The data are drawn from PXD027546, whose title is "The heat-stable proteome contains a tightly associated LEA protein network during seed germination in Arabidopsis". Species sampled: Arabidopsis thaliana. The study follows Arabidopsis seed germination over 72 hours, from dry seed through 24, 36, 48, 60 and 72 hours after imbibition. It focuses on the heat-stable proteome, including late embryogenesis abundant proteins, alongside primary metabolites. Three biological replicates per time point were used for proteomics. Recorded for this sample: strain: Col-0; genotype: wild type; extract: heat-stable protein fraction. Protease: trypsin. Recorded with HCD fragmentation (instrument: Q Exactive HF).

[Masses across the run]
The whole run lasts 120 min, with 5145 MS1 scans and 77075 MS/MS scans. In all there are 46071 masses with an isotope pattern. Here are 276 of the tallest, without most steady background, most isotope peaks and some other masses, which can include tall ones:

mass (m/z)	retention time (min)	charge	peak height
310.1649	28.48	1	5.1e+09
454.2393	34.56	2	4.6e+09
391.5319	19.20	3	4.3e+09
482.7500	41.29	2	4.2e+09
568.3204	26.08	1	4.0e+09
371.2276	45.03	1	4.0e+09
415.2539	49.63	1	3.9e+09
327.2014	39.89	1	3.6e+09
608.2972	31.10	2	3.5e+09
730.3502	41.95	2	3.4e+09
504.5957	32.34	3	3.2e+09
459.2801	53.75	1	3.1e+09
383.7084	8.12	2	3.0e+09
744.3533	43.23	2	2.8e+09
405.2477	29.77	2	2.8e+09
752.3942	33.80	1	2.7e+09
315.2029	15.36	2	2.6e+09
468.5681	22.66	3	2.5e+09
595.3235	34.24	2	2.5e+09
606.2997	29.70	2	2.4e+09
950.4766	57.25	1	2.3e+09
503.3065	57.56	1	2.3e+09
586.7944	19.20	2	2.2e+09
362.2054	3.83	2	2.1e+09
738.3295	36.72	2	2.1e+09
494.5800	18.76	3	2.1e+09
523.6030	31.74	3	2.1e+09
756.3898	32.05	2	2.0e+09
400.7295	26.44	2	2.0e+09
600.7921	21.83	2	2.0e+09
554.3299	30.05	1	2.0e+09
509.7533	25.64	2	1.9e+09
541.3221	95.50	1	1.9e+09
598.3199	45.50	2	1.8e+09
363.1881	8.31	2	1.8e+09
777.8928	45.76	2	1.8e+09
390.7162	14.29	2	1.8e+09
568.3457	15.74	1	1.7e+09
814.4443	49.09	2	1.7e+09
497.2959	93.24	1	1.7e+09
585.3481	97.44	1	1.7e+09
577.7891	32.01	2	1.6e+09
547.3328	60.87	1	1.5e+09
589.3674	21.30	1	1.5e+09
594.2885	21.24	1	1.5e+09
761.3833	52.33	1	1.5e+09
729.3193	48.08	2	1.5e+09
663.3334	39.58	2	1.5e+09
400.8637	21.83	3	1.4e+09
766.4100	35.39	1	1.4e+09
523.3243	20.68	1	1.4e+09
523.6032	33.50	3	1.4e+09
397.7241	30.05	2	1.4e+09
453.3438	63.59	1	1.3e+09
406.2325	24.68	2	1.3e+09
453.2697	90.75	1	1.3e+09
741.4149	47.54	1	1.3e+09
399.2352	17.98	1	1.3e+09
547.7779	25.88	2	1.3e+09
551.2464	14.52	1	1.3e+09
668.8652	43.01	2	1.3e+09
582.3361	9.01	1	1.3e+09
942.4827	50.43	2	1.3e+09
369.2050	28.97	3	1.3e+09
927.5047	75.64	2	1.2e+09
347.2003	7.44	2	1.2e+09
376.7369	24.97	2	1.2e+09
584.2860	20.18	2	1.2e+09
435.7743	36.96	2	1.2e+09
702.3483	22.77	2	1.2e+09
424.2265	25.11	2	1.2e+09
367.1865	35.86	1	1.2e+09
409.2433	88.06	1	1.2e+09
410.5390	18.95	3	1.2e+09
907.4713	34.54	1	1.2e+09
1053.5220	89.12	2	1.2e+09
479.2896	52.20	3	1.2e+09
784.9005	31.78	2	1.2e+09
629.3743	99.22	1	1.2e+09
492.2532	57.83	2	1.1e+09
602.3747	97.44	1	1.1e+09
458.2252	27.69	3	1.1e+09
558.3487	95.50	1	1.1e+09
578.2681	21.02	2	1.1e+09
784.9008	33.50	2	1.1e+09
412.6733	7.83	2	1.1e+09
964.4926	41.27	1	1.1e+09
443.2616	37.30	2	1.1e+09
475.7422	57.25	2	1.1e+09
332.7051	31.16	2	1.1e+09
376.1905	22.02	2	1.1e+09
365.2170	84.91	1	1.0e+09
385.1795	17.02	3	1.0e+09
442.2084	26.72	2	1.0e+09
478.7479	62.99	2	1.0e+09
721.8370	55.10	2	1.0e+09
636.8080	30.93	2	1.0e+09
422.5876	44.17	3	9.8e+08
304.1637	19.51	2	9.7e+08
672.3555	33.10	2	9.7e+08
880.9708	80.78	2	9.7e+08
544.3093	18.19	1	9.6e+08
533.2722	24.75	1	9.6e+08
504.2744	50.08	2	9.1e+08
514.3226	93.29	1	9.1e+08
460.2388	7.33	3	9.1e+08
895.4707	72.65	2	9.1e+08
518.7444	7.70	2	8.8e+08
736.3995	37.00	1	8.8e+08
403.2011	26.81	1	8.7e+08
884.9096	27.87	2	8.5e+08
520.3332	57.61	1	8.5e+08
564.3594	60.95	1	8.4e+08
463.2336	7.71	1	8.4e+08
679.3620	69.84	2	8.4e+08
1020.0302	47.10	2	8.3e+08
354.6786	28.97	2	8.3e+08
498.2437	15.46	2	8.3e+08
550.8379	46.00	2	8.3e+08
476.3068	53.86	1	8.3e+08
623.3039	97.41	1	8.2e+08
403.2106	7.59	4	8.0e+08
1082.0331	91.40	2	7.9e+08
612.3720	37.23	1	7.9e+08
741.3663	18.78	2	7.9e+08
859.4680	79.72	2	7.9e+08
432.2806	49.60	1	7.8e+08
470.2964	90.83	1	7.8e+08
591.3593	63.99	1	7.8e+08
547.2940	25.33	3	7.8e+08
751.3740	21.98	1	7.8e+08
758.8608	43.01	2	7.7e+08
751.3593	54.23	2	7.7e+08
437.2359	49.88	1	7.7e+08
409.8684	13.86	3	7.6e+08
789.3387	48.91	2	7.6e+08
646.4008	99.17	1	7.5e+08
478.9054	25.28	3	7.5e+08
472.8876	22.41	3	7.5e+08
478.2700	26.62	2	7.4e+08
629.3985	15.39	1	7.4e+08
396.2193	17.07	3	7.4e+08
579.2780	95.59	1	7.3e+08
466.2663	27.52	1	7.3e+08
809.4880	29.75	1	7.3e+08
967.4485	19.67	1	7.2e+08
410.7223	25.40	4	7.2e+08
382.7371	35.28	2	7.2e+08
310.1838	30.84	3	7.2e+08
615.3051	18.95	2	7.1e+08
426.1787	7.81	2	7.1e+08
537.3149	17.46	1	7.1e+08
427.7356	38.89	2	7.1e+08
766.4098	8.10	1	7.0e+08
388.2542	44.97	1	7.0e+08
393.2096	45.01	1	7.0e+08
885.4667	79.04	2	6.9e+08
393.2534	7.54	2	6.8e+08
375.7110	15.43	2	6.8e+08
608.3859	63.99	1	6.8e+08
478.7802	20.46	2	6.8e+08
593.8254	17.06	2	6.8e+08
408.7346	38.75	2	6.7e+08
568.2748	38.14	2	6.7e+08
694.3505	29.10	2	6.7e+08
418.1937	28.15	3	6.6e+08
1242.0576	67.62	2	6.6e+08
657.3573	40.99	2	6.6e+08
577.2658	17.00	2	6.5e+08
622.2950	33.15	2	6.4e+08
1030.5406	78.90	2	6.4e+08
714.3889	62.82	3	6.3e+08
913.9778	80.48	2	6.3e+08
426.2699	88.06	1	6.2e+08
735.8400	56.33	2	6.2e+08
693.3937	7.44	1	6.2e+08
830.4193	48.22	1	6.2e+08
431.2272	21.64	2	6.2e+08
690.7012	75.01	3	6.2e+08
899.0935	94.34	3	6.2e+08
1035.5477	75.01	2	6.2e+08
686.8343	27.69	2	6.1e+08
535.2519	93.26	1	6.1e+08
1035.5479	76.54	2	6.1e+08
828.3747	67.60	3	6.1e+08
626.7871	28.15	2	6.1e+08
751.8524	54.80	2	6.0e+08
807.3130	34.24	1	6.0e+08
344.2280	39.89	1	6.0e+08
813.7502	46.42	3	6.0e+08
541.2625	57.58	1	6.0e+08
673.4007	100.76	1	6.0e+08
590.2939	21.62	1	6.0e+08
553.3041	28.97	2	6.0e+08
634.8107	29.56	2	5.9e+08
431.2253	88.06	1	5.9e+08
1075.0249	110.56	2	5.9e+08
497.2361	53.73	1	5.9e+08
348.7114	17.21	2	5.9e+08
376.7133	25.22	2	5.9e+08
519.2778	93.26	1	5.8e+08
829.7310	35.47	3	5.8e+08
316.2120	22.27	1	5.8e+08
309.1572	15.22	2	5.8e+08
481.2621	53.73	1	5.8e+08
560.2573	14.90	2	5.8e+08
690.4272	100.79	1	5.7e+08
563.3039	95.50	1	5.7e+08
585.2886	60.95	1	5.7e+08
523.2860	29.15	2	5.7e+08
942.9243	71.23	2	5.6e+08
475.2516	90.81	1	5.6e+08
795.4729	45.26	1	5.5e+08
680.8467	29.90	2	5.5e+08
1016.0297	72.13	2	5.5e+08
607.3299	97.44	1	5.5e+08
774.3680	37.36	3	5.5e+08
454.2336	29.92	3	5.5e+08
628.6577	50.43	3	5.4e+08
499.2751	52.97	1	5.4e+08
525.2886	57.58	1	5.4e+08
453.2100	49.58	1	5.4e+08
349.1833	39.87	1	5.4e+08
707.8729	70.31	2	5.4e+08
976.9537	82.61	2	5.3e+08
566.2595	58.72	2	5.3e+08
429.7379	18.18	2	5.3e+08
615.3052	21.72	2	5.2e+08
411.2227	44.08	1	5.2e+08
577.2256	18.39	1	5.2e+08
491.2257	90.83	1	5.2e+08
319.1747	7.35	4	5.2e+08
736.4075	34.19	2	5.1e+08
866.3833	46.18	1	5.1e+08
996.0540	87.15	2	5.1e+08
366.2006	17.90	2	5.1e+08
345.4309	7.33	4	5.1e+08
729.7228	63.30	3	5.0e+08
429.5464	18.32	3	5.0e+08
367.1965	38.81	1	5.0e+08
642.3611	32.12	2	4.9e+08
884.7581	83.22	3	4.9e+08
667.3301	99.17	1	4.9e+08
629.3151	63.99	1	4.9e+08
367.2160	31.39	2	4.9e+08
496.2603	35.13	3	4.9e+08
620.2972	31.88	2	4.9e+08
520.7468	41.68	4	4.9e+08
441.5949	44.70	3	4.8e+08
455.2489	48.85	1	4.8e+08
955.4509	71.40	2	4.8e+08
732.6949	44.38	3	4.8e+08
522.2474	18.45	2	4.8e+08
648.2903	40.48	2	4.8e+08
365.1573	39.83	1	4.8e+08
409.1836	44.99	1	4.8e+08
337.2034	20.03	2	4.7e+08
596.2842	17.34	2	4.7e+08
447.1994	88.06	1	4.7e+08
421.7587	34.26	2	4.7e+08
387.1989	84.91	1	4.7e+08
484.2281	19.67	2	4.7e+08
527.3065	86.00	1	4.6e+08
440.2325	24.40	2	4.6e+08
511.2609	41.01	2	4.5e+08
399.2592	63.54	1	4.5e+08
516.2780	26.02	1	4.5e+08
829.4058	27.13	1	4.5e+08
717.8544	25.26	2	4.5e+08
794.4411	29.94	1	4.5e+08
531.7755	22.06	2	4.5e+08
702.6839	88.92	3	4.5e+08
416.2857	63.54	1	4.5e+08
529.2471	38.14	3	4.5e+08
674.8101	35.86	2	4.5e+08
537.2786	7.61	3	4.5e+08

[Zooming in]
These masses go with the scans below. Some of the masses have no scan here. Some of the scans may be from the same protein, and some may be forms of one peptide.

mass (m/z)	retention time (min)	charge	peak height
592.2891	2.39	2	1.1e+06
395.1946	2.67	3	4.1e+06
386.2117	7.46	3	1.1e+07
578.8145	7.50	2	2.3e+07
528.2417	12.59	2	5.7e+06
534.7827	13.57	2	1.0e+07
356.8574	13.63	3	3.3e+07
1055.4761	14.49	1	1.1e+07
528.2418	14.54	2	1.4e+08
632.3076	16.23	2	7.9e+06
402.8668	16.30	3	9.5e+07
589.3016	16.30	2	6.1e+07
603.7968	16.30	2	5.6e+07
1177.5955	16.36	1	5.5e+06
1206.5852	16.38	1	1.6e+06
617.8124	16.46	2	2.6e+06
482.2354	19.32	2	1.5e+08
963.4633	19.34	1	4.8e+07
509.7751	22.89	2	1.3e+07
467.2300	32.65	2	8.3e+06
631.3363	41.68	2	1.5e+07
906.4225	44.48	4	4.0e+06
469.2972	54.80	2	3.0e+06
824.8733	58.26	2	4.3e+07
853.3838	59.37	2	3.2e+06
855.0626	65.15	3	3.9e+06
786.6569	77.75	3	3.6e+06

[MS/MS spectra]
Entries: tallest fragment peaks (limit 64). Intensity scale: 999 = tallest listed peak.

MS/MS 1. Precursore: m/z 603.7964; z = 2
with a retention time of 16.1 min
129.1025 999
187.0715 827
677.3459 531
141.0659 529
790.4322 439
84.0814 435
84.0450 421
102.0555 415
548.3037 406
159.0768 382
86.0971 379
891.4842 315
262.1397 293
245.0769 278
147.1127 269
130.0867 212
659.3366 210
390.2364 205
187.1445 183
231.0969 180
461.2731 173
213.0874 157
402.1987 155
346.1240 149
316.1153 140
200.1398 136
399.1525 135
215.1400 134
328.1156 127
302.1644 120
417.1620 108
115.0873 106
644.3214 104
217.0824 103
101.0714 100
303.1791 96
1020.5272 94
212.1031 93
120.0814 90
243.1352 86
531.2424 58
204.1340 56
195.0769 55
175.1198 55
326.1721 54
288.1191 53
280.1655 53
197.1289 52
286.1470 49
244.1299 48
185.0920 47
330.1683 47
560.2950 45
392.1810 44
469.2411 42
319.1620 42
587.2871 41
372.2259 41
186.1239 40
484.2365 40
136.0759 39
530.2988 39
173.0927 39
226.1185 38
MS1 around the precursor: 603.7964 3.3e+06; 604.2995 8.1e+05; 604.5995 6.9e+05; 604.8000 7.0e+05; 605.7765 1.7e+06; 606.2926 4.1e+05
Fragment assignments: y1 +K (147.1127), y2 +D (262.1397), y3 +K (390.2364), y4 +A (461.2731), y5 +S (548.3037), y6 +E (677.3459), y7 +L (790.4322), y8 +T (891.4842), y9 +E (1020.5272), b2 +AD (187.0715), b3 +E (316.1153), b4 +T (417.1620), y1-H2O (129.1025), y1-NH3 (130.0867), y2-H2O (244.1299), y3-H2O (372.2259), y5-H2O (530.2988), y6-H2O (659.3366), y6-H2O²⁺ (330.1683), b4-H2O (399.1525), a2 (159.0768), a3 (288.1191), TL-CO internal (187.1445), TL-H2O internal (197.1289), AK internal (200.1398), ET-H2O internal (213.0874), TL internal (215.1400), ES internal (217.0824), ET internal (231.0969), LE internal (243.1352), DE internal (245.0769), DET-H2O internal (328.1156), DET internal (346.1240), SAKD internal (402.1987), imm(E-H2O) (84.0450), imm(K-NH3) (84.0814), imm(L/I) (86.0971), imm(E) (102.0555)
Assignment: ADETLESAKDK
Estimated probability: 99%
Protein: Late embryogenesis abundant protein (LEA) family protein (At3g17520, F4J573)

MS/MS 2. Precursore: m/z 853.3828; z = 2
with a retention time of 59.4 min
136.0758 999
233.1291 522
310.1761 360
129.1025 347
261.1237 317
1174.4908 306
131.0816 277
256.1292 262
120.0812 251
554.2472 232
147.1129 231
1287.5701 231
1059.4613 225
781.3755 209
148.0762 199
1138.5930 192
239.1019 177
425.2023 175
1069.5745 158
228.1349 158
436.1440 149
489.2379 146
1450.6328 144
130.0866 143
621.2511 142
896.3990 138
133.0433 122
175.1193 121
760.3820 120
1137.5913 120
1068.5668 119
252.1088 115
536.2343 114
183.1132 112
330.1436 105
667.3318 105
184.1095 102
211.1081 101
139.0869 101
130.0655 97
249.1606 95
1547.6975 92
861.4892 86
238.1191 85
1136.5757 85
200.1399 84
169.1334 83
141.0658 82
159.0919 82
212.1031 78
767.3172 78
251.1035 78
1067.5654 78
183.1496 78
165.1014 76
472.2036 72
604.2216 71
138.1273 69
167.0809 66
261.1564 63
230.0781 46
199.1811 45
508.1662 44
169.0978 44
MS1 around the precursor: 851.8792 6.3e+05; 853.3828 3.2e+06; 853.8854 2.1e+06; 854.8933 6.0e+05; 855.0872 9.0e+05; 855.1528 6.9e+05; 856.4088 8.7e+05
Fragment assignments: y1 +K (147.1129), y2 +Y (310.1761), y3 +D (425.2023), y4 +E (554.2472), y5 +L (667.3318), y6 +N (781.3755), y7 +D (896.3990), y8 +Y (1059.4613), y9 +D (1174.4908), y10 +L (1287.5701), y11 +Y (1450.6328), y12 +P (1547.6975), b2 +[+57.0215]-TP (256.1292), y1-H2O (129.1025), y1-NH3 (130.0866), y4-H2O (536.2343), b2-H2O (238.1191), a1 (131.0816), a2 (228.1349), DN internal (230.0781), PY-CO internal (233.1291), PY internal (261.1237), DNLE internal (472.2036), PYLD internal (489.2379), DYDN internal (508.1662), imm(Y) (136.0758)
Assignment: [+57.0215]-TPYLDYDNLEDYK
Estimated probability: 80%
Runners-up: something unlisted [20%]
Protein: a variant or close relative of hypothetical protein (AT9943_LOCUS7455, A0A7G2E8B7), if the peptide is right

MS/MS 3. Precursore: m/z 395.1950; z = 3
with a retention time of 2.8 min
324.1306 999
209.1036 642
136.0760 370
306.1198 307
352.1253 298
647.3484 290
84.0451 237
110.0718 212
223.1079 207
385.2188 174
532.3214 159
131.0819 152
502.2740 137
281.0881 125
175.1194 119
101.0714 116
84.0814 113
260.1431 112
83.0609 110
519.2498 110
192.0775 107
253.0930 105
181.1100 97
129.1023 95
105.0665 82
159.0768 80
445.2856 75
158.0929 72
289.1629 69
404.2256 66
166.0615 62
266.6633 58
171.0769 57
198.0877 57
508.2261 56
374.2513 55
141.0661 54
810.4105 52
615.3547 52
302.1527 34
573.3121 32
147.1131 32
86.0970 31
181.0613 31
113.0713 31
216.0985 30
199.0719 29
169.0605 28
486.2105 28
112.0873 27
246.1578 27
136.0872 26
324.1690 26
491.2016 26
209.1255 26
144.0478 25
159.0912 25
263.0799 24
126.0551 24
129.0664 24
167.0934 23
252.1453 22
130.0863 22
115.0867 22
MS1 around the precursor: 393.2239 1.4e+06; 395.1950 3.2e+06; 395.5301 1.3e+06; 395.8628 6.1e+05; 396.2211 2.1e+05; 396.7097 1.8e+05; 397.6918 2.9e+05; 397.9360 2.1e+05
Fragment assignments: y1 +K (147.1131), y3 +AR (374.2513), y4 +A (445.2856), y5 +S (532.3214), y5²⁺ (266.6633), y6 +D (647.3484), y7 +Y (810.4105), b2 +AS (159.0768), y1-H2O (129.1023), y1-NH3 (130.0863), b2-H2O (141.0661), a2 (131.0819), imm(Q-NH3) (84.0451), imm(K-NH3) (84.0814), imm(Q) (101.0714), imm(R-NH3) (112.0873), imm(Y) (136.0760)
Assignment: ASQSYDSAARK
Estimated probability: 98%
Protein: Late embryogenesis abundant protein (LEA) family protein (At3g17520, F4J573)

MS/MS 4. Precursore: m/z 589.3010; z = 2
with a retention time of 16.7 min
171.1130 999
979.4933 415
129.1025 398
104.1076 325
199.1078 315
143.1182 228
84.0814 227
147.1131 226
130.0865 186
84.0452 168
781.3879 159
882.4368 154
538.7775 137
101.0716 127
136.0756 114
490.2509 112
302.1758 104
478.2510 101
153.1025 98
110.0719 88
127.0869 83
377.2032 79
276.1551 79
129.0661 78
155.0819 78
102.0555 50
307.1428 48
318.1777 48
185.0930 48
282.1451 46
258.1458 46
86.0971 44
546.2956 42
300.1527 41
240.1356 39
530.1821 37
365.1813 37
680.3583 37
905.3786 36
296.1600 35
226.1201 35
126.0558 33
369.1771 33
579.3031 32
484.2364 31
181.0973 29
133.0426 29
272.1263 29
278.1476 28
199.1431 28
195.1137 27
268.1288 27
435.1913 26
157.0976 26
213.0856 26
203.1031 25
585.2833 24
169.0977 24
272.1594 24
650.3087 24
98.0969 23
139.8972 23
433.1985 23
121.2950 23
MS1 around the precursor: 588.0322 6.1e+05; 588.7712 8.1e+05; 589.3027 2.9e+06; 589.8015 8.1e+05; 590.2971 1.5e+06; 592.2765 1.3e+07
Fragment assignments: y1 +K (147.1131), y2 +E (276.1551), y3 +T (377.2032), y4 +T (478.2510), y5 +T (579.3031), y7 +TT (781.3879), y8 +T (882.4368), y9 +P (979.4933), y9²⁺ (490.2509), y10²⁺ +P (538.7775), b2 +TP (199.1078), b3 +P (296.1600), y1-H2O (129.1025), y1-NH3 (130.0865), y2-H2O (258.1458), b2-H2O (181.0973), b3-H2O (278.1476), a2 (171.1130), TT-H2O internal (185.0930), PP internal (195.1137), TT internal (203.1031), PTT-H2O internal (282.1451), PTT internal (300.1527), imm(E-H2O) (84.0452), imm(K-NH3) (84.0814), imm(E) (102.0555)
Assignment: TPPTTTTTTEK
Estimated probability: 99%
Protein: hypothetical protein (AT9943_LOCUS7455, A0A7G2E8B7)

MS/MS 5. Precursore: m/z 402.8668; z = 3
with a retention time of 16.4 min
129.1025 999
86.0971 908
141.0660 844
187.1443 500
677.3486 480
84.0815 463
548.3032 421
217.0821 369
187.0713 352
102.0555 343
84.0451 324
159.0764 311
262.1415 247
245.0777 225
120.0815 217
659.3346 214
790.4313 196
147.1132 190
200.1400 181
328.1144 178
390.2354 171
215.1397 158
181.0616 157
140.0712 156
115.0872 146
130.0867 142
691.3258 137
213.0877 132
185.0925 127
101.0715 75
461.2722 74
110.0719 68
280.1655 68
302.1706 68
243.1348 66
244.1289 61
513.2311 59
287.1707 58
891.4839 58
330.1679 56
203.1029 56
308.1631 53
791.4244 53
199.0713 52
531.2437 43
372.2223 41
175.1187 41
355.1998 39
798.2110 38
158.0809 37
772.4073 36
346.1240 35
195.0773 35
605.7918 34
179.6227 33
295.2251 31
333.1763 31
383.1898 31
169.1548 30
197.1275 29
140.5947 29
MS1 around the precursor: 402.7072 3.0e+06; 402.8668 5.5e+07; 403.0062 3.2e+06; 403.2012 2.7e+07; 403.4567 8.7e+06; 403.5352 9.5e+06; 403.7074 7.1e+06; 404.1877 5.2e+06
Same neutral mass as scan 1, at another charge and at about the same time. Recurring here: that scan's y1, y2, y3, y4, y5, y6, y7 and y8.
Fragment assignments: y1 +K (147.1132), y2 +D (262.1415), y3 +K (390.2354), y4 +A (461.2722), y5 +S (548.3032), y6 +E (677.3486), y7 +L (790.4313), y8 +T (891.4839), b2 +AD (187.0713), y1-H2O (129.1025), y1-NH3 (130.0867), y2-H2O (244.1289), y3-H2O (372.2223), y6-H2O (659.3346), y6-H2O²⁺ (330.1679), a2 (159.0764), SAK internal (287.1707), DET-H2O internal (328.1144), DET internal (346.1240), imm(E-H2O) (84.0451), imm(K-NH3) (84.0815), imm(L/I) (86.0971), imm(E) (102.0555)
Assignment: ADETLESAKDK
Estimated probability: 99%
Protein: Late embryogenesis abundant protein (LEA) family protein (At3g17520, F4J573)

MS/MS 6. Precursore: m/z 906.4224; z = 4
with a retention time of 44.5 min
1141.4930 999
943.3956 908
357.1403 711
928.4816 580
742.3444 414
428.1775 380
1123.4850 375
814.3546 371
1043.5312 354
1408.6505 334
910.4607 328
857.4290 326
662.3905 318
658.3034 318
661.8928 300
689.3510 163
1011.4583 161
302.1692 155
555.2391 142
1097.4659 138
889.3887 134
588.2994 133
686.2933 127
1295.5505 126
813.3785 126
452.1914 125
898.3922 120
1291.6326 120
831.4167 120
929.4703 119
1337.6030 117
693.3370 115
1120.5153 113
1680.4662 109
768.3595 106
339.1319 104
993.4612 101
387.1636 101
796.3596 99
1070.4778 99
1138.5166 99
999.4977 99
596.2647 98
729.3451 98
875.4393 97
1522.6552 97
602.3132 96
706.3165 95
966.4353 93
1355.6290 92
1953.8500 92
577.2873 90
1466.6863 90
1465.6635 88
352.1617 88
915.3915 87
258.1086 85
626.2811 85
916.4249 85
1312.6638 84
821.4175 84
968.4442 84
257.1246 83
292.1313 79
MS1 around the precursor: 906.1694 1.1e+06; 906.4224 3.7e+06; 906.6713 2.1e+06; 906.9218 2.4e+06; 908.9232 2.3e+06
Fragment assignments: y6 (602.3132), y9 +ATT (875.4393), y11 +PA (1043.5312), y29²⁺ (1291.6326), b3 +AYG (292.1313), b7 (686.2933), b8 +Q (814.3546), b9 +E (943.3956), b11 +PT (1141.4930), b13 +PG (1295.5505), b14 +L (1408.6505), b15 +G (1465.6635), b21 (1953.8500), y9-H2O (857.4290), y10-H2O (928.4816), y10-NH3 (929.4703), y15-H2O (1355.6290), y24-NH3²⁺ (1070.4778), b11-H2O (1123.4850), b21-H2O²⁺ (968.4442), a9 (915.3915), QE internal (258.1086), PSGD internal (357.1403), PSGDA internal (428.1775), EGHQ internal (452.1914), PTPSGD internal (555.2391)
Assignment: AYGAEGHQEPTPGLGGGSTDAPTPSGDAPAATTTDAKAP as its M+1 isotope
Estimated probability: 90%
Protein: hypothetical protein (AT9943_LOCUS7455, A0A7G2E8B7)

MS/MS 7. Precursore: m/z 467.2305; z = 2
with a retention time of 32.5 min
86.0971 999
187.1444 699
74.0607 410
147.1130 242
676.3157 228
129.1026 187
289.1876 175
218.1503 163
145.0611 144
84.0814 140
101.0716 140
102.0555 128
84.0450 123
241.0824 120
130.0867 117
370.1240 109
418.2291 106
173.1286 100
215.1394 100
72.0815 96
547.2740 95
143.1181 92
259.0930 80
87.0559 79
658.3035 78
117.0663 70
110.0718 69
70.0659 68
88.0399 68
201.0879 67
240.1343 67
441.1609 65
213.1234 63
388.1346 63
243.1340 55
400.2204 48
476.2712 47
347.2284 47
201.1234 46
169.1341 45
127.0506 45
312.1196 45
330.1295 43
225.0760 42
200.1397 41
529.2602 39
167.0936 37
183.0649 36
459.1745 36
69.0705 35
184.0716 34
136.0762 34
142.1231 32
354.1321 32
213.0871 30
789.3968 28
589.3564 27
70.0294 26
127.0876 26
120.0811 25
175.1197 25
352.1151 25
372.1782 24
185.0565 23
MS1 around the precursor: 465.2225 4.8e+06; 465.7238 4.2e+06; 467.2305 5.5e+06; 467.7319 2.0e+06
Fragment assignments: y1 +K (147.1130), y3 +SI (347.2284), y4 +E (476.2712), y5 +L (589.3564), y1-H2O (129.1026), y1-NH3 (130.0867), b4-NH3 (441.1609), a1 (87.0559), imm(E-H2O) (84.0450), imm(K-NH3) (84.0814), imm(L/I) (86.0971), imm(D) (88.0399), imm(E) (102.0555)
Assignment: NDDLESIK
Estimated probability: 75%
Runners-up: something unlisted [25%]
Protein: hypothetical protein (AT9943_LOCUS7455, A0A7G2E8B7), if the peptide is right

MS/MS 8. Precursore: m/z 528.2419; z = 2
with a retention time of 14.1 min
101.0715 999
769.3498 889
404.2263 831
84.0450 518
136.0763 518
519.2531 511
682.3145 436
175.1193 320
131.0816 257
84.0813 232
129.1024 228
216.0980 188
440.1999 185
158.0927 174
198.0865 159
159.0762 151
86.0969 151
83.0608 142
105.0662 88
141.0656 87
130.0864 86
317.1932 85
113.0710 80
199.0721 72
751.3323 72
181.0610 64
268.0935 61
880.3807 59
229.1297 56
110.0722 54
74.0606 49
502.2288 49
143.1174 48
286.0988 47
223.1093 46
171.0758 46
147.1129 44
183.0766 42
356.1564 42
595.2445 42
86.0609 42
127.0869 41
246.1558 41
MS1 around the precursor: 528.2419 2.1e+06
Relative to scan 3, this peptide measures about 128.09 Da lighter. Recurring here: scan 3's b2. Moved by the same mass: that scan's y3 to 246.1558 (y2 here), y4 to 317.1932 (y3 here), y5 to 404.2263 (y4 here), y6 to 519.2531 (y5 here), y7 to 682.3145 (y6 here).
Fragment assignments: y1 +R (175.1193), y2 +A (246.1558), y3 +A (317.1932), y4 +S (404.2263), y5 +D (519.2531), y6 +Y (682.3145), y7 +S (769.3498), b2 +AS (159.0762), y1-NH3 (158.0927), y2-NH3 (229.1297), y5-NH3 (502.2288), y7-H2O (751.3323), y8-NH3 (880.3807), y8-H2O²⁺ (440.1999), b2-H2O (141.0656), b4-H2O (356.1564), a2 (131.0816), SQ-H2O internal (198.0865), SQ internal (216.0980), imm(Q-NH3) (84.0450), imm(Q) (101.0715), imm(Y) (136.0763)
Assignment: ASQSYDSAAR
Estimated probability: 99%
Protein: Late embryogenesis abundant protein (LEA) family protein (At3g17520, F4J573)

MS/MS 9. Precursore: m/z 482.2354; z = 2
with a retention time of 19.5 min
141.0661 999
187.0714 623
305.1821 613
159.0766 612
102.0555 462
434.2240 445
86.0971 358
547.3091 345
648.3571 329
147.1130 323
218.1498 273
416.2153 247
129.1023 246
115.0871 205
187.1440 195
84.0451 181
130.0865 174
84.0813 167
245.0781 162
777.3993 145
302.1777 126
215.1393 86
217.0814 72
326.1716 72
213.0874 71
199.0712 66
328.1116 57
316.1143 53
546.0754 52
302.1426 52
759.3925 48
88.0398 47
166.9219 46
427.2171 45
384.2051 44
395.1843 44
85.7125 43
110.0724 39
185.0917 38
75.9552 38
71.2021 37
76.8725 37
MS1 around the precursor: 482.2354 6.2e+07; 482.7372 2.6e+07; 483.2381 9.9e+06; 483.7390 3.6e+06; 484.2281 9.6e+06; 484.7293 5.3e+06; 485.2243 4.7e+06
Against scan 1, the neutral mass is about 243.12 Da lighter. Shared peaks include scan 1's b2, b3 and y1. Shifted by that mass: scan 1's y4 to 218.1498 (y2 here), y5 to 305.1821 (y3 here), y6 to 434.2240 (y4 here), y7 to 547.3091 (y5 here), y8 to 648.3571 (y6 here).
Fragment assignments: y1 +K (147.1130), y2 +A (218.1498), y3 +S (305.1821), y4 +E (434.2240), y5 +L (547.3091), y6 +T (648.3571), y7 +E (777.3993), b2 +AD (187.0714), b3 +E (316.1143), y1-H2O (129.1023), y1-NH3 (130.0865), y4-H2O (416.2153), y7-H2O (759.3925), a2 (159.0766), TL-CO internal (187.1440), ES-H2O internal (199.0712), TL internal (215.1393), ES internal (217.0814), DE internal (245.0781), imm(E-H2O) (84.0451), imm(K-NH3) (84.0813), imm(L/I) (86.0971), imm(D) (88.0398), imm(E) (102.0555)
Assignment: ADETLESAK
Estimated probability: 99%
Protein: Late embryogenesis abundant protein (LEA) family protein (At3g17520, F4J573)

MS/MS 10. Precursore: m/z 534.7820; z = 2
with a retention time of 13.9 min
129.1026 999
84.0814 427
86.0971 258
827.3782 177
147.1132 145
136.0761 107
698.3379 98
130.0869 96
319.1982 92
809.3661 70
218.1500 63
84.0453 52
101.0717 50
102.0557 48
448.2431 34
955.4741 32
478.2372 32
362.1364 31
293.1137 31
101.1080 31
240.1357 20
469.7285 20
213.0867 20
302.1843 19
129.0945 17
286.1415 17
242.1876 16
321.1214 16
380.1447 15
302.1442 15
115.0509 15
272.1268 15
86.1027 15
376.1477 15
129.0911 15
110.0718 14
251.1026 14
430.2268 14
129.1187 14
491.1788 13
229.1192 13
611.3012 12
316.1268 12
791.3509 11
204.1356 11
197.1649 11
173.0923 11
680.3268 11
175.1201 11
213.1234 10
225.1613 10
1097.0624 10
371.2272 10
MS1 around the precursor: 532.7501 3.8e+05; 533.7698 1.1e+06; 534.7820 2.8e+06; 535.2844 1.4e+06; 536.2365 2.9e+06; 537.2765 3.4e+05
Fragment assignments: y1 +K (147.1132), y2 +A (218.1500), y3 +T (319.1982), y4 +E (448.2431), y5 +Y (611.3012), y6 +S (698.3379), y7 +E (827.3782), y8 +K (955.4741), y8²⁺ (478.2372), b2 +IK (242.1876), b3 +E (371.2272), y1-H2O (129.1026), y1-NH3 (130.0869), y4-H2O (430.2268), y6-H2O (680.3268), y7-H2O (809.3661), y8-NH3²⁺ (469.7285), b2-NH3 (225.1613), ESY-H2O internal (362.1364), ESY internal (380.1447), imm(E-H2O) (84.0453), imm(K-NH3) (84.0814), imm(L/I) (86.0971), imm(K) (101.1080), imm(E) (102.0557), imm(Y) (136.0761)
Assignment: IKESYETAK
Estimated probability: 99%
Protein: Late embryogenesis abundant protein (LEA) family protein (At3g17520, F4J573)

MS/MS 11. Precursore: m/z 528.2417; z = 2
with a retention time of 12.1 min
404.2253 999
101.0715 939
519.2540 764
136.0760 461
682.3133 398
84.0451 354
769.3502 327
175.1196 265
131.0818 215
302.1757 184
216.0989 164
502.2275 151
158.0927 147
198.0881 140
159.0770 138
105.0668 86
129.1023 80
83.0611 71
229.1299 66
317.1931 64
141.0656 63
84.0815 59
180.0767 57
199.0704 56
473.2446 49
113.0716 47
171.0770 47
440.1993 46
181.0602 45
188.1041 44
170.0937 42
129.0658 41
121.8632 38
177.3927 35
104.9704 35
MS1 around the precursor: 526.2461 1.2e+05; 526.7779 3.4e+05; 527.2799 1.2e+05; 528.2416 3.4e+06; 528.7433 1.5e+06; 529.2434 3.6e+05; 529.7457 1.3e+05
Same precursor as scan 8, but 2 min earlier. Recurring here: scan 8's b2, y1, y3, y4, y5, y6 and y7.
Fragment assignments: y1 +R (175.1196), y3 +AA (317.1931), y4 +S (404.2253), y5 +D (519.2540), y6 +Y (682.3133), y7 +S (769.3502), b2 +AS (159.0770), y1-NH3 (158.0927), y2-NH3 (229.1299), y5-NH3 (502.2275), y8-H2O²⁺ (440.1993), b2-H2O (141.0656), a2 (131.0818), SQ-CO internal (188.1041), SQ-H2O internal (198.0881), SQ internal (216.0989), imm(Q-NH3) (84.0451), imm(Q) (101.0715), imm(Y) (136.0760)
Assignment: ASQSYDSAAR
Estimated probability: 99%
Protein: Late embryogenesis abundant protein (LEA) family protein (At3g17520, F4J573)

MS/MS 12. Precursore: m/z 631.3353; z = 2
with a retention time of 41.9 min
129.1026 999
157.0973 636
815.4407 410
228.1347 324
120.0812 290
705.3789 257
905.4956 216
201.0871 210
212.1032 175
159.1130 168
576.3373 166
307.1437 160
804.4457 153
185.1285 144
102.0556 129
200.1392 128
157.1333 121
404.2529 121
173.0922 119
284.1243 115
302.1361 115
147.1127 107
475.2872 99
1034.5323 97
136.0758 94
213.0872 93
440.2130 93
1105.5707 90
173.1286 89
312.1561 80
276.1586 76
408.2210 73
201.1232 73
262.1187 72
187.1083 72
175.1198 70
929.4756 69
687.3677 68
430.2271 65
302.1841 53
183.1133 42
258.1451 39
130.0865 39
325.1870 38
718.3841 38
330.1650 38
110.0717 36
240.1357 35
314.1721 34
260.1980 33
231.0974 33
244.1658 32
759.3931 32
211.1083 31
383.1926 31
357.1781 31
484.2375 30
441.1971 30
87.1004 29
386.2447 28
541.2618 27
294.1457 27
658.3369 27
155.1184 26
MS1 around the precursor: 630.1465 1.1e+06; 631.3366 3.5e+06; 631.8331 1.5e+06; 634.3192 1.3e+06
Fragment assignments: y1 +K (147.1127), y2 +E (276.1586), y3 +K (404.2529), y4 +A (475.2872), y5 +T (576.3373), y6 +E (705.3789), y7 +V (804.4457), y8 +T (905.4956), y9 +E (1034.5323), y10 +A (1105.5707), b1 +[+43.0058]-L (157.0973), b2 +A (228.1347), b3 +E (357.1781), y1-NH3 (130.0865), y2-H2O (258.1451), y3-H2O (386.2447), y6-H2O (687.3677), b4-H2O (440.2130), a1 (129.1026), a2 (200.1392), TA internal (173.0922), TV-CO internal (173.1286), TV-H2O internal (183.1133), AE internal (201.0871), TV internal (201.1232), ET-H2O internal (213.0872), ET internal (231.0974), AET-H2O internal (284.1243), AET internal (302.1361), ETV-H2O internal (312.1561), ETV internal (330.1650), ETAK internal (430.2271), imm(E) (102.0556)
Assignment: [+43.0058]-LAETVETAKEK
Estimated probability: 90%
Protein: Late embryogenesis abundant protein (LEA) family protein (At3g17520, F4J573)

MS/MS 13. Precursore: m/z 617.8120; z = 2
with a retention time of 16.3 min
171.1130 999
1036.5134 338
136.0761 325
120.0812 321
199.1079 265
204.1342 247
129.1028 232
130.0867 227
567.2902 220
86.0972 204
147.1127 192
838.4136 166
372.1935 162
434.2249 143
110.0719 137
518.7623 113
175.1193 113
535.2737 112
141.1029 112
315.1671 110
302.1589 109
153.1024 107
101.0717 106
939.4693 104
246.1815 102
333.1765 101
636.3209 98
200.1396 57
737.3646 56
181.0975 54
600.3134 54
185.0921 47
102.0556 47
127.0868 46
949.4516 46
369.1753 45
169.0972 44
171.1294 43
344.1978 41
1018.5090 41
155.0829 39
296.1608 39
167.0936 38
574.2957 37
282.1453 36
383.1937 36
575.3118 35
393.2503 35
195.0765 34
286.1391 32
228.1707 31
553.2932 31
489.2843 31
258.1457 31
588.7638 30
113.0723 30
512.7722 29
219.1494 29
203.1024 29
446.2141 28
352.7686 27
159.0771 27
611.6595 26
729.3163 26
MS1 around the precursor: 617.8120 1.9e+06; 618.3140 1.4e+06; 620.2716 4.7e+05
Against scan 4, the neutral mass is about 57.02 Da heavier. Shared peaks include scan 4's b2, b3 and y1. Shifted by that mass: scan 4's y2 to 333.1765, y3 to 434.2249, y4 to 535.2737, y5 to 636.3209, y7 to 838.4136.
Fragment assignments: y1 +K (147.1127), y2 +E[+57.0215] (333.1765), y3 +T (434.2249), y4 +T (535.2737), y5 +T (636.3209), y6 +T (737.3646), y7 +T (838.4136), y8 +T (939.4693), y9 +P (1036.5134), y9²⁺ (518.7623), y10²⁺ +P (567.2902), b2 +TP (199.1079), b3 +P (296.1608), y1-H2O (129.1028), y1-NH3 (130.0867), y2-H2O (315.1671), y9-H2O (1018.5090), b2-H2O (181.0975), a2 (171.1130), TT-H2O internal (185.0921), TT internal (203.1024)
Assignment: TPPTTTTTTE[+57.0215]K
Estimated probability: 75%
Runners-up: something unlisted [25%]
Protein: hypothetical protein (AT9943_LOCUS7455, A0A7G2E8B7), if the peptide is right

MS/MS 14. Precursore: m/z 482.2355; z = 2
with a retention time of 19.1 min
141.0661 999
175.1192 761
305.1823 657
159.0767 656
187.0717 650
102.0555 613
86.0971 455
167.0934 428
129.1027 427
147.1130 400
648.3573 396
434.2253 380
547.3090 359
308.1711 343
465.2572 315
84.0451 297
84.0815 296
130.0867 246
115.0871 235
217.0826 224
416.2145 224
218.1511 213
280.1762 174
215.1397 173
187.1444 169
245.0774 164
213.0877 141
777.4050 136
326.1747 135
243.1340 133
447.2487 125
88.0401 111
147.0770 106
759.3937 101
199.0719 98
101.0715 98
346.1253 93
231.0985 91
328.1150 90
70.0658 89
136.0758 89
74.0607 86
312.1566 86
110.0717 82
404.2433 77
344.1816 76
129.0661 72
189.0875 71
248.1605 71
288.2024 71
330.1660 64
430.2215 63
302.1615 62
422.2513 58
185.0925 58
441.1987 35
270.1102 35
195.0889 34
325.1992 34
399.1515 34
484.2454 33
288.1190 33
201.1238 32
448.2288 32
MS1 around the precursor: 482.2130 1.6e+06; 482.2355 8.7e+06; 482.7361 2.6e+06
The same precursor as scan 9 and at about the same time. The peaks in common include that scan's b2, y1, y2, y3, y4, y5, y6 and y7.
Fragment assignments: y1 +K (147.1130), y2 +A (218.1511), y3 +S (305.1823), y4 +E (434.2253), y5 +L (547.3090), y6 +T (648.3573), y7 +E (777.4050), b2 +AD (187.0717), y1-H2O (129.1027), y1-NH3 (130.0867), y2-NH3 (201.1238), y4-H2O (416.2145), y7-H2O (759.3937), b4-H2O (399.1515), a2 (159.0767), a3 (288.1190), LES-H2O internal (312.1566), DET-H2O internal (328.1150), LES internal (330.1660), ETL internal (344.1816), DET internal (346.1253), imm(T) (74.0607), imm(E-H2O) (84.0451), imm(K-NH3) (84.0815), imm(L/I) (86.0971), imm(D) (88.0401), imm(E) (102.0555)
Assignment: ADETLESAK
Estimated probability: 99%
Protein: Late embryogenesis abundant protein (LEA) family protein (At3g17520, F4J573)

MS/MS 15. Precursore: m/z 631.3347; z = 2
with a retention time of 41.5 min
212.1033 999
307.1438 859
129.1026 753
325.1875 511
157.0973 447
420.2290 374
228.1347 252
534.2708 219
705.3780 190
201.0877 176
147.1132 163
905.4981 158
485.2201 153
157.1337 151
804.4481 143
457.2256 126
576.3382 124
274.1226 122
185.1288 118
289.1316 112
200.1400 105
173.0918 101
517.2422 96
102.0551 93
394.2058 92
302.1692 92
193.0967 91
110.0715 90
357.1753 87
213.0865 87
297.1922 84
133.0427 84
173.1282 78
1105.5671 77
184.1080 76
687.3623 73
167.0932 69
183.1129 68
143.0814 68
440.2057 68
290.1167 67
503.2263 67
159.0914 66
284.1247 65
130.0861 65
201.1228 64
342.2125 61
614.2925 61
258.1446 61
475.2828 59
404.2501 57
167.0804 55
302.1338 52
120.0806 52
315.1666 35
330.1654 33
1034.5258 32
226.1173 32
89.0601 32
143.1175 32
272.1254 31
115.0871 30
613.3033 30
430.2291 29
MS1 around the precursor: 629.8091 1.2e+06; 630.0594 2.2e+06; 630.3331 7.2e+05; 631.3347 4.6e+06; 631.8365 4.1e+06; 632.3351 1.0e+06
Same precursor as scan 12 and at about the same time. Shared peaks include that scan's y3, y4, y5, y6, y7, y8, y9 and y10.
Fragment assignments: y1 +K (147.1132), y3 +KE (404.2501), y4 +A (475.2828), y5 +T (576.3382), y6 +E (705.3780), y7 +V (804.4481), y8 +T (905.4981), y9 +E (1034.5258), y10 +A (1105.5671), b1 +[+43.0058]-L (157.0973), b2 +A (228.1347), b3 +E (357.1753), y1-NH3 (130.0861), y2-H2O (258.1446), y6-H2O (687.3623), y7-NH3²⁺ (394.2058), b4-H2O (440.2057), a1 (129.1026), a2 (200.1400), AET-H2O internal (284.1247), AET internal (302.1338), ETV internal (330.1654), ETAK internal (430.2291), imm(E) (102.0551)
Assignment: [+43.0058]-LAETVETAKEK
Estimated probability: 90%
Protein: Late embryogenesis abundant protein (LEA) family protein (At3g17520, F4J573)

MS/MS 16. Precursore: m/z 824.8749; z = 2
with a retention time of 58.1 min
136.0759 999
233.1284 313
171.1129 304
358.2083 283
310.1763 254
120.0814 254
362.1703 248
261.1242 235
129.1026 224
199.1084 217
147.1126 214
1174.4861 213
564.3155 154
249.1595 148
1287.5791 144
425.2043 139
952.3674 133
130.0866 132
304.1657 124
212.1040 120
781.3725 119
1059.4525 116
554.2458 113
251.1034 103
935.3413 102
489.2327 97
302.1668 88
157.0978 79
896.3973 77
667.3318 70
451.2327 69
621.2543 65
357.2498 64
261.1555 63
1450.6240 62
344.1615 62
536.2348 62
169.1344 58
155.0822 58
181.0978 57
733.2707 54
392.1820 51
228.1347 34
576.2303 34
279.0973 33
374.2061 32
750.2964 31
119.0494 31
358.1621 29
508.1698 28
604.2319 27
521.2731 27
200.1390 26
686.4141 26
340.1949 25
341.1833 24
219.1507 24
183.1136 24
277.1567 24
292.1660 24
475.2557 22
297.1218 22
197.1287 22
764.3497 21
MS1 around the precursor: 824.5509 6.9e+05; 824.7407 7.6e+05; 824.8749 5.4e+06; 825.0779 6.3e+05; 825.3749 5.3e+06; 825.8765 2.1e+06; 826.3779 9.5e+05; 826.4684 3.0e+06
Fragment assignments: y1 +K (147.1126), y2 +Y (310.1763), y3 +D (425.2043), y4 +E (554.2458), y5 +L (667.3318), y6 +N (781.3725), y7 +D (896.3973), y8 +Y (1059.4525), y9 +D (1174.4861), y10 +L (1287.5791), y11 +Y (1450.6240), b2 +TP (199.1084), b3 +Y (362.1703), b4 +L (475.2557), y1-H2O (129.1026), y1-NH3 (130.0866), y2-H2O (292.1660), y4-H2O (536.2348), y6-NH3 (764.3497), b2-H2O (181.0978), b3-H2O (344.1615), a2 (171.1129), NL-CO internal (200.1390), NL internal (228.1347), PY-CO internal (233.1284), YL-CO internal (249.1595), DY-CO internal (251.1034), PY internal (261.1242), YL internal (277.1567), DY internal (279.0973), LED internal (358.1621), PYL internal (374.2061), YLD internal (392.1820), PYLD internal (489.2327), DYDN internal (508.1698), imm(Y) (136.0759)
Assignment: TPYLDYDNLEDYK
Estimated probability: 99%
Protein: a variant or close relative of hypothetical protein (AT9943_LOCUS7455, A0A7G2E8B7)

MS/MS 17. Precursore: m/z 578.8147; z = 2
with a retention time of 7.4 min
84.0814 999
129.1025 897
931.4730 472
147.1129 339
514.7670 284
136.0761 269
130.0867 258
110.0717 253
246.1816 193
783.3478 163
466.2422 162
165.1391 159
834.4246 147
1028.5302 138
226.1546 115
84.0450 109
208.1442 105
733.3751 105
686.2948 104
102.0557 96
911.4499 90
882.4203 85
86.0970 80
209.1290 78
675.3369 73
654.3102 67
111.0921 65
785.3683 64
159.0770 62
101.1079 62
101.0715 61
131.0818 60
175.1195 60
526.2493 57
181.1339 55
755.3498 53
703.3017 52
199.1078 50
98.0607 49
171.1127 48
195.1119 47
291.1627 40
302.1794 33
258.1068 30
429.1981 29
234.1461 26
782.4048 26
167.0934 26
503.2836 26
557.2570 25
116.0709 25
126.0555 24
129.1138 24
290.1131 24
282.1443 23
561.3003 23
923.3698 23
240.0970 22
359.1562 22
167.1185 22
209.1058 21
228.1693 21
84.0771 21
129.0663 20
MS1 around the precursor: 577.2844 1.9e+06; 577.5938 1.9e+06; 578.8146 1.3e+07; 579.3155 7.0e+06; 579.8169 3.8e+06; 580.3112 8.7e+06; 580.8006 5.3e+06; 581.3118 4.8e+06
Fragment assignments: y1 +K (147.1129), y2 +V (246.1816), y4 +QE (503.2836), y6 +TE (733.3751), y7 +T (834.4246), y8 +P (931.4730), y8²⁺ (466.2422), y9 +P (1028.5302), y9²⁺ (514.7670), b2 +KP (226.1546), b7 (782.4048), b8 +E (911.4499), y1-H2O (129.1025), y1-NH3 (130.0867), y2-H2O (228.1693), b2-H2O (208.1442), b2-NH3 (209.1290), a1 (101.1079), TEQ internal (359.1562), PTTE internal (429.1981), PPTTE internal (526.2493), PTTEQ internal (557.2570), PPTTEQ internal (654.3102), imm(E-H2O) (84.0450), imm(K-NH3) (84.0814), imm(Q) (101.0715), imm(E) (102.0557)
Assignment: KPPTTEQEVK
Estimated probability: 99%
Protein: hypothetical protein (AT9943_LOCUS7455, A0A7G2E8B7)

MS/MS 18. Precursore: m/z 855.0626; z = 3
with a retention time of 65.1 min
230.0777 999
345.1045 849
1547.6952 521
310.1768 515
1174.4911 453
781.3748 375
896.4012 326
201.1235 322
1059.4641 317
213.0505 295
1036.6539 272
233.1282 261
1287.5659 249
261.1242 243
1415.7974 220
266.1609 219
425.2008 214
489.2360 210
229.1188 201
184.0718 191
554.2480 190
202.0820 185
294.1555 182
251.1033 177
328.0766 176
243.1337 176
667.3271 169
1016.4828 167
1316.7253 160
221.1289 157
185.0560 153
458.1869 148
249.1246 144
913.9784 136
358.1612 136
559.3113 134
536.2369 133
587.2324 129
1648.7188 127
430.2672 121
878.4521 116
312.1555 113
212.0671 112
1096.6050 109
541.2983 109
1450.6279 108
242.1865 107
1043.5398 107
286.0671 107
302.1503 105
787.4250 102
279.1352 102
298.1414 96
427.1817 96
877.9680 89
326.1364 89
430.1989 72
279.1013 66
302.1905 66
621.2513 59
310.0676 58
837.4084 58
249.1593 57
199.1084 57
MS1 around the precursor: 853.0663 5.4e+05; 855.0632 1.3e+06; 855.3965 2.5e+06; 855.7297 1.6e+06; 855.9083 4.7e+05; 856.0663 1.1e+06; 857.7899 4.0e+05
Against scan 16, this peptide measures about 914.43 Da heavier. Recurring here: that scan's y4, y5, y6, y7, y8, y9, y10 and y11.
Fragment assignments: y2 +YK (310.1768), y3 +D (425.2008), y4 +E (554.2480), y5 +L (667.3271), y6 +N (781.3748), y7 +D (896.4012), y8 +Y (1059.4641), y9 +D (1174.4911), y10 +L (1287.5659), y11 +Y (1450.6279), y12 +P (1547.6952), y13 +T (1648.7188), b2 +ND (230.0777), b3 +D (345.1045), b4 +L (458.1869), b5 +E (587.2324), b9 (1016.4828), y4-H2O (536.2369), b2-H2O (212.0671), b2-NH3 (213.0505), b3-NH3 (328.0766), a2 (202.0820), TP internal (199.1084), SI internal (201.1235), DL internal (229.1188), PY-CO internal (233.1282), IK internal (242.1865), LE internal (243.1337), PY internal (261.1242), DLE internal (358.1612), SIKT internal (430.2672), PYLD internal (489.2360)
Assignment: NDDLESIKTPYLDYDNLEDYK
Estimated probability: 99%
Protein: a variant or close relative of hypothetical protein (AT9943_LOCUS7455, A0A7G2E8B7)

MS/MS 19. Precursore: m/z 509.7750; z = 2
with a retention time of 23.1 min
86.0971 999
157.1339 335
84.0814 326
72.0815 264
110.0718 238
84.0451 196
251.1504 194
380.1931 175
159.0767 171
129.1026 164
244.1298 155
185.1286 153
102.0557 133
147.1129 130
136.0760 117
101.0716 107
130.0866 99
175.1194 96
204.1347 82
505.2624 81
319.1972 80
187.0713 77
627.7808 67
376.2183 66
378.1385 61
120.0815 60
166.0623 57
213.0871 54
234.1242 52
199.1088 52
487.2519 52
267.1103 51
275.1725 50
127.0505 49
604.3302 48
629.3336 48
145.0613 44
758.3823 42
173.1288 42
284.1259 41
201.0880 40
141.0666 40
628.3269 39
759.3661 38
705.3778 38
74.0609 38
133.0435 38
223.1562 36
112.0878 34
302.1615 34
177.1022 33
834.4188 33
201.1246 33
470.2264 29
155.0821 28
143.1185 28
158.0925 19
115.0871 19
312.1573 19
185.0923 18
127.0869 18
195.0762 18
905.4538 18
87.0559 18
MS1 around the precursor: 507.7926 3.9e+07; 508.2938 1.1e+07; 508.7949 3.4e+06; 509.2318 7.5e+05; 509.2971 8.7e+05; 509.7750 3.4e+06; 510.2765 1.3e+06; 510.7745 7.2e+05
Fragment assignments: y1 +K (147.1129), y3 +TA (319.1972), y4 +E[+57.0215] (505.2624), y5 +V (604.3302), y6 +T (705.3778), y7 +E (834.4188), y8 +A (905.4538), b2 +LA (185.1286), y1-H2O (129.1026), y1-NH3 (130.0866), y2-NH3 (201.1246), y4-H2O (487.2519), y4-H2O²⁺ (244.1298), a2 (157.1339), AE internal (201.0880), imm(V) (72.0815), imm(T) (74.0609), imm(E-H2O) (84.0451), imm(K-NH3) (84.0814), imm(L/I) (86.0971), imm(E) (102.0557)
Assignment: LAETVE[+57.0215]TAK
Estimated probability: 55%
Runners-up: something unlisted [45%]
Protein: Late embryogenesis abundant protein (LEA) family protein (At3g17520, F4J573), if the peptide is right

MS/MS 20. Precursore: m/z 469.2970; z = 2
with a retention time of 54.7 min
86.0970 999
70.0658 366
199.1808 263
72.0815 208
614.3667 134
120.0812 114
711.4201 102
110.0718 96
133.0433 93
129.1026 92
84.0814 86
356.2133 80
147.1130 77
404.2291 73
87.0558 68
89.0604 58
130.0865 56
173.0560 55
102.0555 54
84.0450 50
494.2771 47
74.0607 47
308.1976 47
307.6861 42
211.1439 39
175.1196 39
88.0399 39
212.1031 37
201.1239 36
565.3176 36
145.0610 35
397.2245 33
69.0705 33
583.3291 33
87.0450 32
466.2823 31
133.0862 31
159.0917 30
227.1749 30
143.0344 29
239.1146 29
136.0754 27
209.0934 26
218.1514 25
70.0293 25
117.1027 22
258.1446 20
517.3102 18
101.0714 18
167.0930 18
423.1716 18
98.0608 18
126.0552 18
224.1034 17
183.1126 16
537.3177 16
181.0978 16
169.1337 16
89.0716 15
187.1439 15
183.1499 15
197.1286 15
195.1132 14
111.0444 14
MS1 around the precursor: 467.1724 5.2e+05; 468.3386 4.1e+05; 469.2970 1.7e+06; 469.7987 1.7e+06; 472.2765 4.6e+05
Fragment assignments: y1 +K (147.1130), y2 +A (218.1514), y3 +W (404.2291), y4 +L (517.3102), y5 +P (614.3667), y5²⁺ (307.6861), y6 +P (711.4201), y6²⁺ (356.2133), b2 +II (227.1749), y1-H2O (129.1026), y1-NH3 (130.0865), y2-NH3 (201.1239), a2 (199.1808), IP-CO internal (183.1499), PP internal (195.1132), IP internal (211.1439), IPP internal (308.1976), PLW internal (397.2245), PPLW internal (494.2771), PPLWA internal (565.3176), imm(P) (70.0658), imm(K-NH3) (84.0814), imm(L/I) (86.0970), imm(W) (159.0917)
Assignment: IIPPLWAK
Estimated probability: 90%
Protein: Mitochondrial intermembrane space import and assembly protein 40 homolog (MIA40, Q8GYJ4)

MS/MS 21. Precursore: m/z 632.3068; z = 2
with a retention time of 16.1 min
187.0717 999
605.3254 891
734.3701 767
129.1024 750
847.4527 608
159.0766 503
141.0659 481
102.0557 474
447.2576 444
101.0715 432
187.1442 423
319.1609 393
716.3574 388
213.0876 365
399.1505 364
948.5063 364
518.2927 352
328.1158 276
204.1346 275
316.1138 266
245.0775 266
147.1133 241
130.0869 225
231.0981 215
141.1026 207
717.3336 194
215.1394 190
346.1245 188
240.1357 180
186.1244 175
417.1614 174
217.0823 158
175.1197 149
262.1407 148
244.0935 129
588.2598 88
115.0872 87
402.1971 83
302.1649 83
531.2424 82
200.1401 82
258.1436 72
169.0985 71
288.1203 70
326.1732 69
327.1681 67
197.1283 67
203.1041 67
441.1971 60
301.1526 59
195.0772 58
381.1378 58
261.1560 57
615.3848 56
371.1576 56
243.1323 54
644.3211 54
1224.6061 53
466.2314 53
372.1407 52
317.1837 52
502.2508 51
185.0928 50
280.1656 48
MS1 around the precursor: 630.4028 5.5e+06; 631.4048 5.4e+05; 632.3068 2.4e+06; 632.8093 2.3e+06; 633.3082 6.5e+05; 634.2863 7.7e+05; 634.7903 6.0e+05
Relative to scan 5, the neutral mass is about 57.02 Da heavier. Shared peaks include scan 5's b2 and y1. Moved by the same mass: scan 5's y2 to 319.1609, y3 to 447.2576, y4 to 518.2927, y5 to 605.3254, y6 to 734.3701.
Fragment assignments: y1 +K (147.1133), y2 +D[+57.0215] (319.1609), y3 +K (447.2576), y4 +A (518.2927), y5 +S (605.3254), y6 +E (734.3701), y7 +L (847.4527), y8 +T (948.5063), b2 +AD (187.0717), b3 +E (316.1138), b4 +T (417.1614), y1-H2O (129.1024), y1-NH3 (130.0869), y2-H2O (301.1526), y6-H2O (716.3574), y6-NH3 (717.3336), b4-H2O (399.1505), a2 (159.0766), a3 (288.1203), TL-CO internal (187.1442), TL-H2O internal (197.1283), AK internal (200.1401), ET-CO internal (203.1041), ET-H2O internal (213.0876), TL internal (215.1394), ES internal (217.0823), ET internal (231.0981), LE internal (243.1323), DE internal (245.0775), DET-H2O internal (328.1158), DET internal (346.1245), imm(E) (102.0557)
Assignment: ADETLESAKD[+57.0215]K
Estimated probability: 60%
Runners-up: ADETLESAK[+57.0215]DK [15%]; something unlisted [25%]
The fragments leave the site open.
Protein: Late embryogenesis abundant protein (LEA) family protein (At3g17520, F4J573), if the peptide is right

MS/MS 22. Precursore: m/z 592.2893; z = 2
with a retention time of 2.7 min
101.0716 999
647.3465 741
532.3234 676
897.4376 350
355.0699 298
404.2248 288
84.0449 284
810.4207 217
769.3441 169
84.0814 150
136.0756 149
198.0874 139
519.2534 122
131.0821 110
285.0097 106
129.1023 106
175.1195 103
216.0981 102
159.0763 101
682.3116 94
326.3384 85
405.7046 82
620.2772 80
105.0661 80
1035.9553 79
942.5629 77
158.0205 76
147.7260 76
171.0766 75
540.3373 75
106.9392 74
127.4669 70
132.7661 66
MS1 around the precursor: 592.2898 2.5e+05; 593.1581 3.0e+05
Fragment assignments: none made
Assignment: no confident match

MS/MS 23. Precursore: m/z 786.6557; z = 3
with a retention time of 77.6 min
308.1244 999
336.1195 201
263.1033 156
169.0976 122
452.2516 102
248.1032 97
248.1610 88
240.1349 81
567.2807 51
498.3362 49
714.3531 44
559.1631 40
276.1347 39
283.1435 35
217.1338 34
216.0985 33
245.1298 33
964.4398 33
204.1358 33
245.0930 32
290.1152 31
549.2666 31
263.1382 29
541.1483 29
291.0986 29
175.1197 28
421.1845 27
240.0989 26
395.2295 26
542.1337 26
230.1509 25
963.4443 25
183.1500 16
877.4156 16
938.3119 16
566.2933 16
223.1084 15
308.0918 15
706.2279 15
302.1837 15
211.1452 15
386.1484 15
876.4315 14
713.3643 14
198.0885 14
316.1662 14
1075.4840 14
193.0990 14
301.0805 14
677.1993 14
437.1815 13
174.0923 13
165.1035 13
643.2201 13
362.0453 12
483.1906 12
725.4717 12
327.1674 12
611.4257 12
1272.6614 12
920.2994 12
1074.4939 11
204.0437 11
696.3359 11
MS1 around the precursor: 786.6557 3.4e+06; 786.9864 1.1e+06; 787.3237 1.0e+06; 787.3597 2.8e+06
Fragment assignments: none made
Assignment: no peptide assigned

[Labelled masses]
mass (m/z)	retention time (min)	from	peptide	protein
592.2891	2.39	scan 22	no label	-
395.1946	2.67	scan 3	ASQSYDSAARK	Late embryogenesis abundant protein (LEA) family protein (F4J573)
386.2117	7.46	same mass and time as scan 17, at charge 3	KPPTTEQEVK	hypothetical protein (A0A7G2E8B7)
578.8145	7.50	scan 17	KPPTTEQEVK	hypothetical protein (A0A7G2E8B7)
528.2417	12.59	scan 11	ASQSYDSAAR	Late embryogenesis abundant protein (LEA) family protein (F4J573)
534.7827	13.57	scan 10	IKESYETAK	Late embryogenesis abundant protein (LEA) family protein (F4J573)
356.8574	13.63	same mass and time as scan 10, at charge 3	IKESYETAK	Late embryogenesis abundant protein (LEA) family protein (F4J573)
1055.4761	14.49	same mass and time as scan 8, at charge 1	ASQSYDSAAR	Late embryogenesis abundant protein (LEA) family protein (F4J573)
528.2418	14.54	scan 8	ASQSYDSAAR	Late embryogenesis abundant protein (LEA) family protein (F4J573)
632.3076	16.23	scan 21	ADETLESAKD[+57.0215]K (uncertain)	Late embryogenesis abundant protein (LEA) family protein (F4J573), if the peptide is right
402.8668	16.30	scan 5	ADETLESAKDK	Late embryogenesis abundant protein (LEA) family protein (F4J573)
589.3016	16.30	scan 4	TPPTTTTTTEK	hypothetical protein (A0A7G2E8B7)
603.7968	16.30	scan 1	ADETLESAKDK	Late embryogenesis abundant protein (LEA) family protein (F4J573)
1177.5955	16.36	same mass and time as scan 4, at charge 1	TPPTTTTTTEK	hypothetical protein (A0A7G2E8B7)
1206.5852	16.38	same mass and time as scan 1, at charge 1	ADETLESAKDK	Late embryogenesis abundant protein (LEA) family protein (F4J573)
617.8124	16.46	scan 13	TPPTTTTTTE[+57.0215]K (uncertain)	hypothetical protein (A0A7G2E8B7), if the peptide is right
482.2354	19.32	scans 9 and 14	ADETLESAK	Late embryogenesis abundant protein (LEA) family protein (F4J573)
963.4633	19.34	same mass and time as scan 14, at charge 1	ADETLESAK	Late embryogenesis abundant protein (LEA) family protein (F4J573)
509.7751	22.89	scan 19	LAETVE[+57.0215]TAK (uncertain)	Late embryogenesis abundant protein (LEA) family protein (F4J573), if the peptide is right
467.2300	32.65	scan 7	NDDLESIK (uncertain)	hypothetical protein (A0A7G2E8B7), if the peptide is right
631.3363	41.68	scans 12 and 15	[+43.0058]-LAETVETAKEK	Late embryogenesis abundant protein (LEA) family protein (F4J573)
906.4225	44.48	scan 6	AYGAEGHQEPTPGLGGGSTDAPTPSGDAPAATTTDAKAP as its M+1 isotope	hypothetical protein (A0A7G2E8B7)
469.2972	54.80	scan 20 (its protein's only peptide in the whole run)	IIPPLWAK	MIA40 (rests on one peptide)
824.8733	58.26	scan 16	TPYLDYDNLEDYK	a variant or close relative of hypothetical protein (A0A7G2E8B7)
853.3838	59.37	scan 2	[+57.0215]-TPYLDYDNLEDYK (uncertain)	a variant or close relative of hypothetical protein (A0A7G2E8B7), if the peptide is right
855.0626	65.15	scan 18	NDDLESIKTPYLDYDNLEDYK	a variant or close relative of hypothetical protein (A0A7G2E8B7)
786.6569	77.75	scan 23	no label	-

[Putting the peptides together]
- Scans 1, 3, 5, 8, 9, 10, 11, 12, 14 and 15: 6 peptides of Late embryogenesis abundant protein (LEA) family protein (At3g17520, F4J573). These scans cover residues 200-210, 240-248 and 251-272 of its 298 residues. Scans 19 and 21 may belong here too.
- Scans 4, 6, 16, 17 and 18: 5 peptides of hypothetical protein (AT9943_LOCUS7455, A0A7G2E8B7) or of its close relatives. Scans 2, 7 and 13 may belong here too.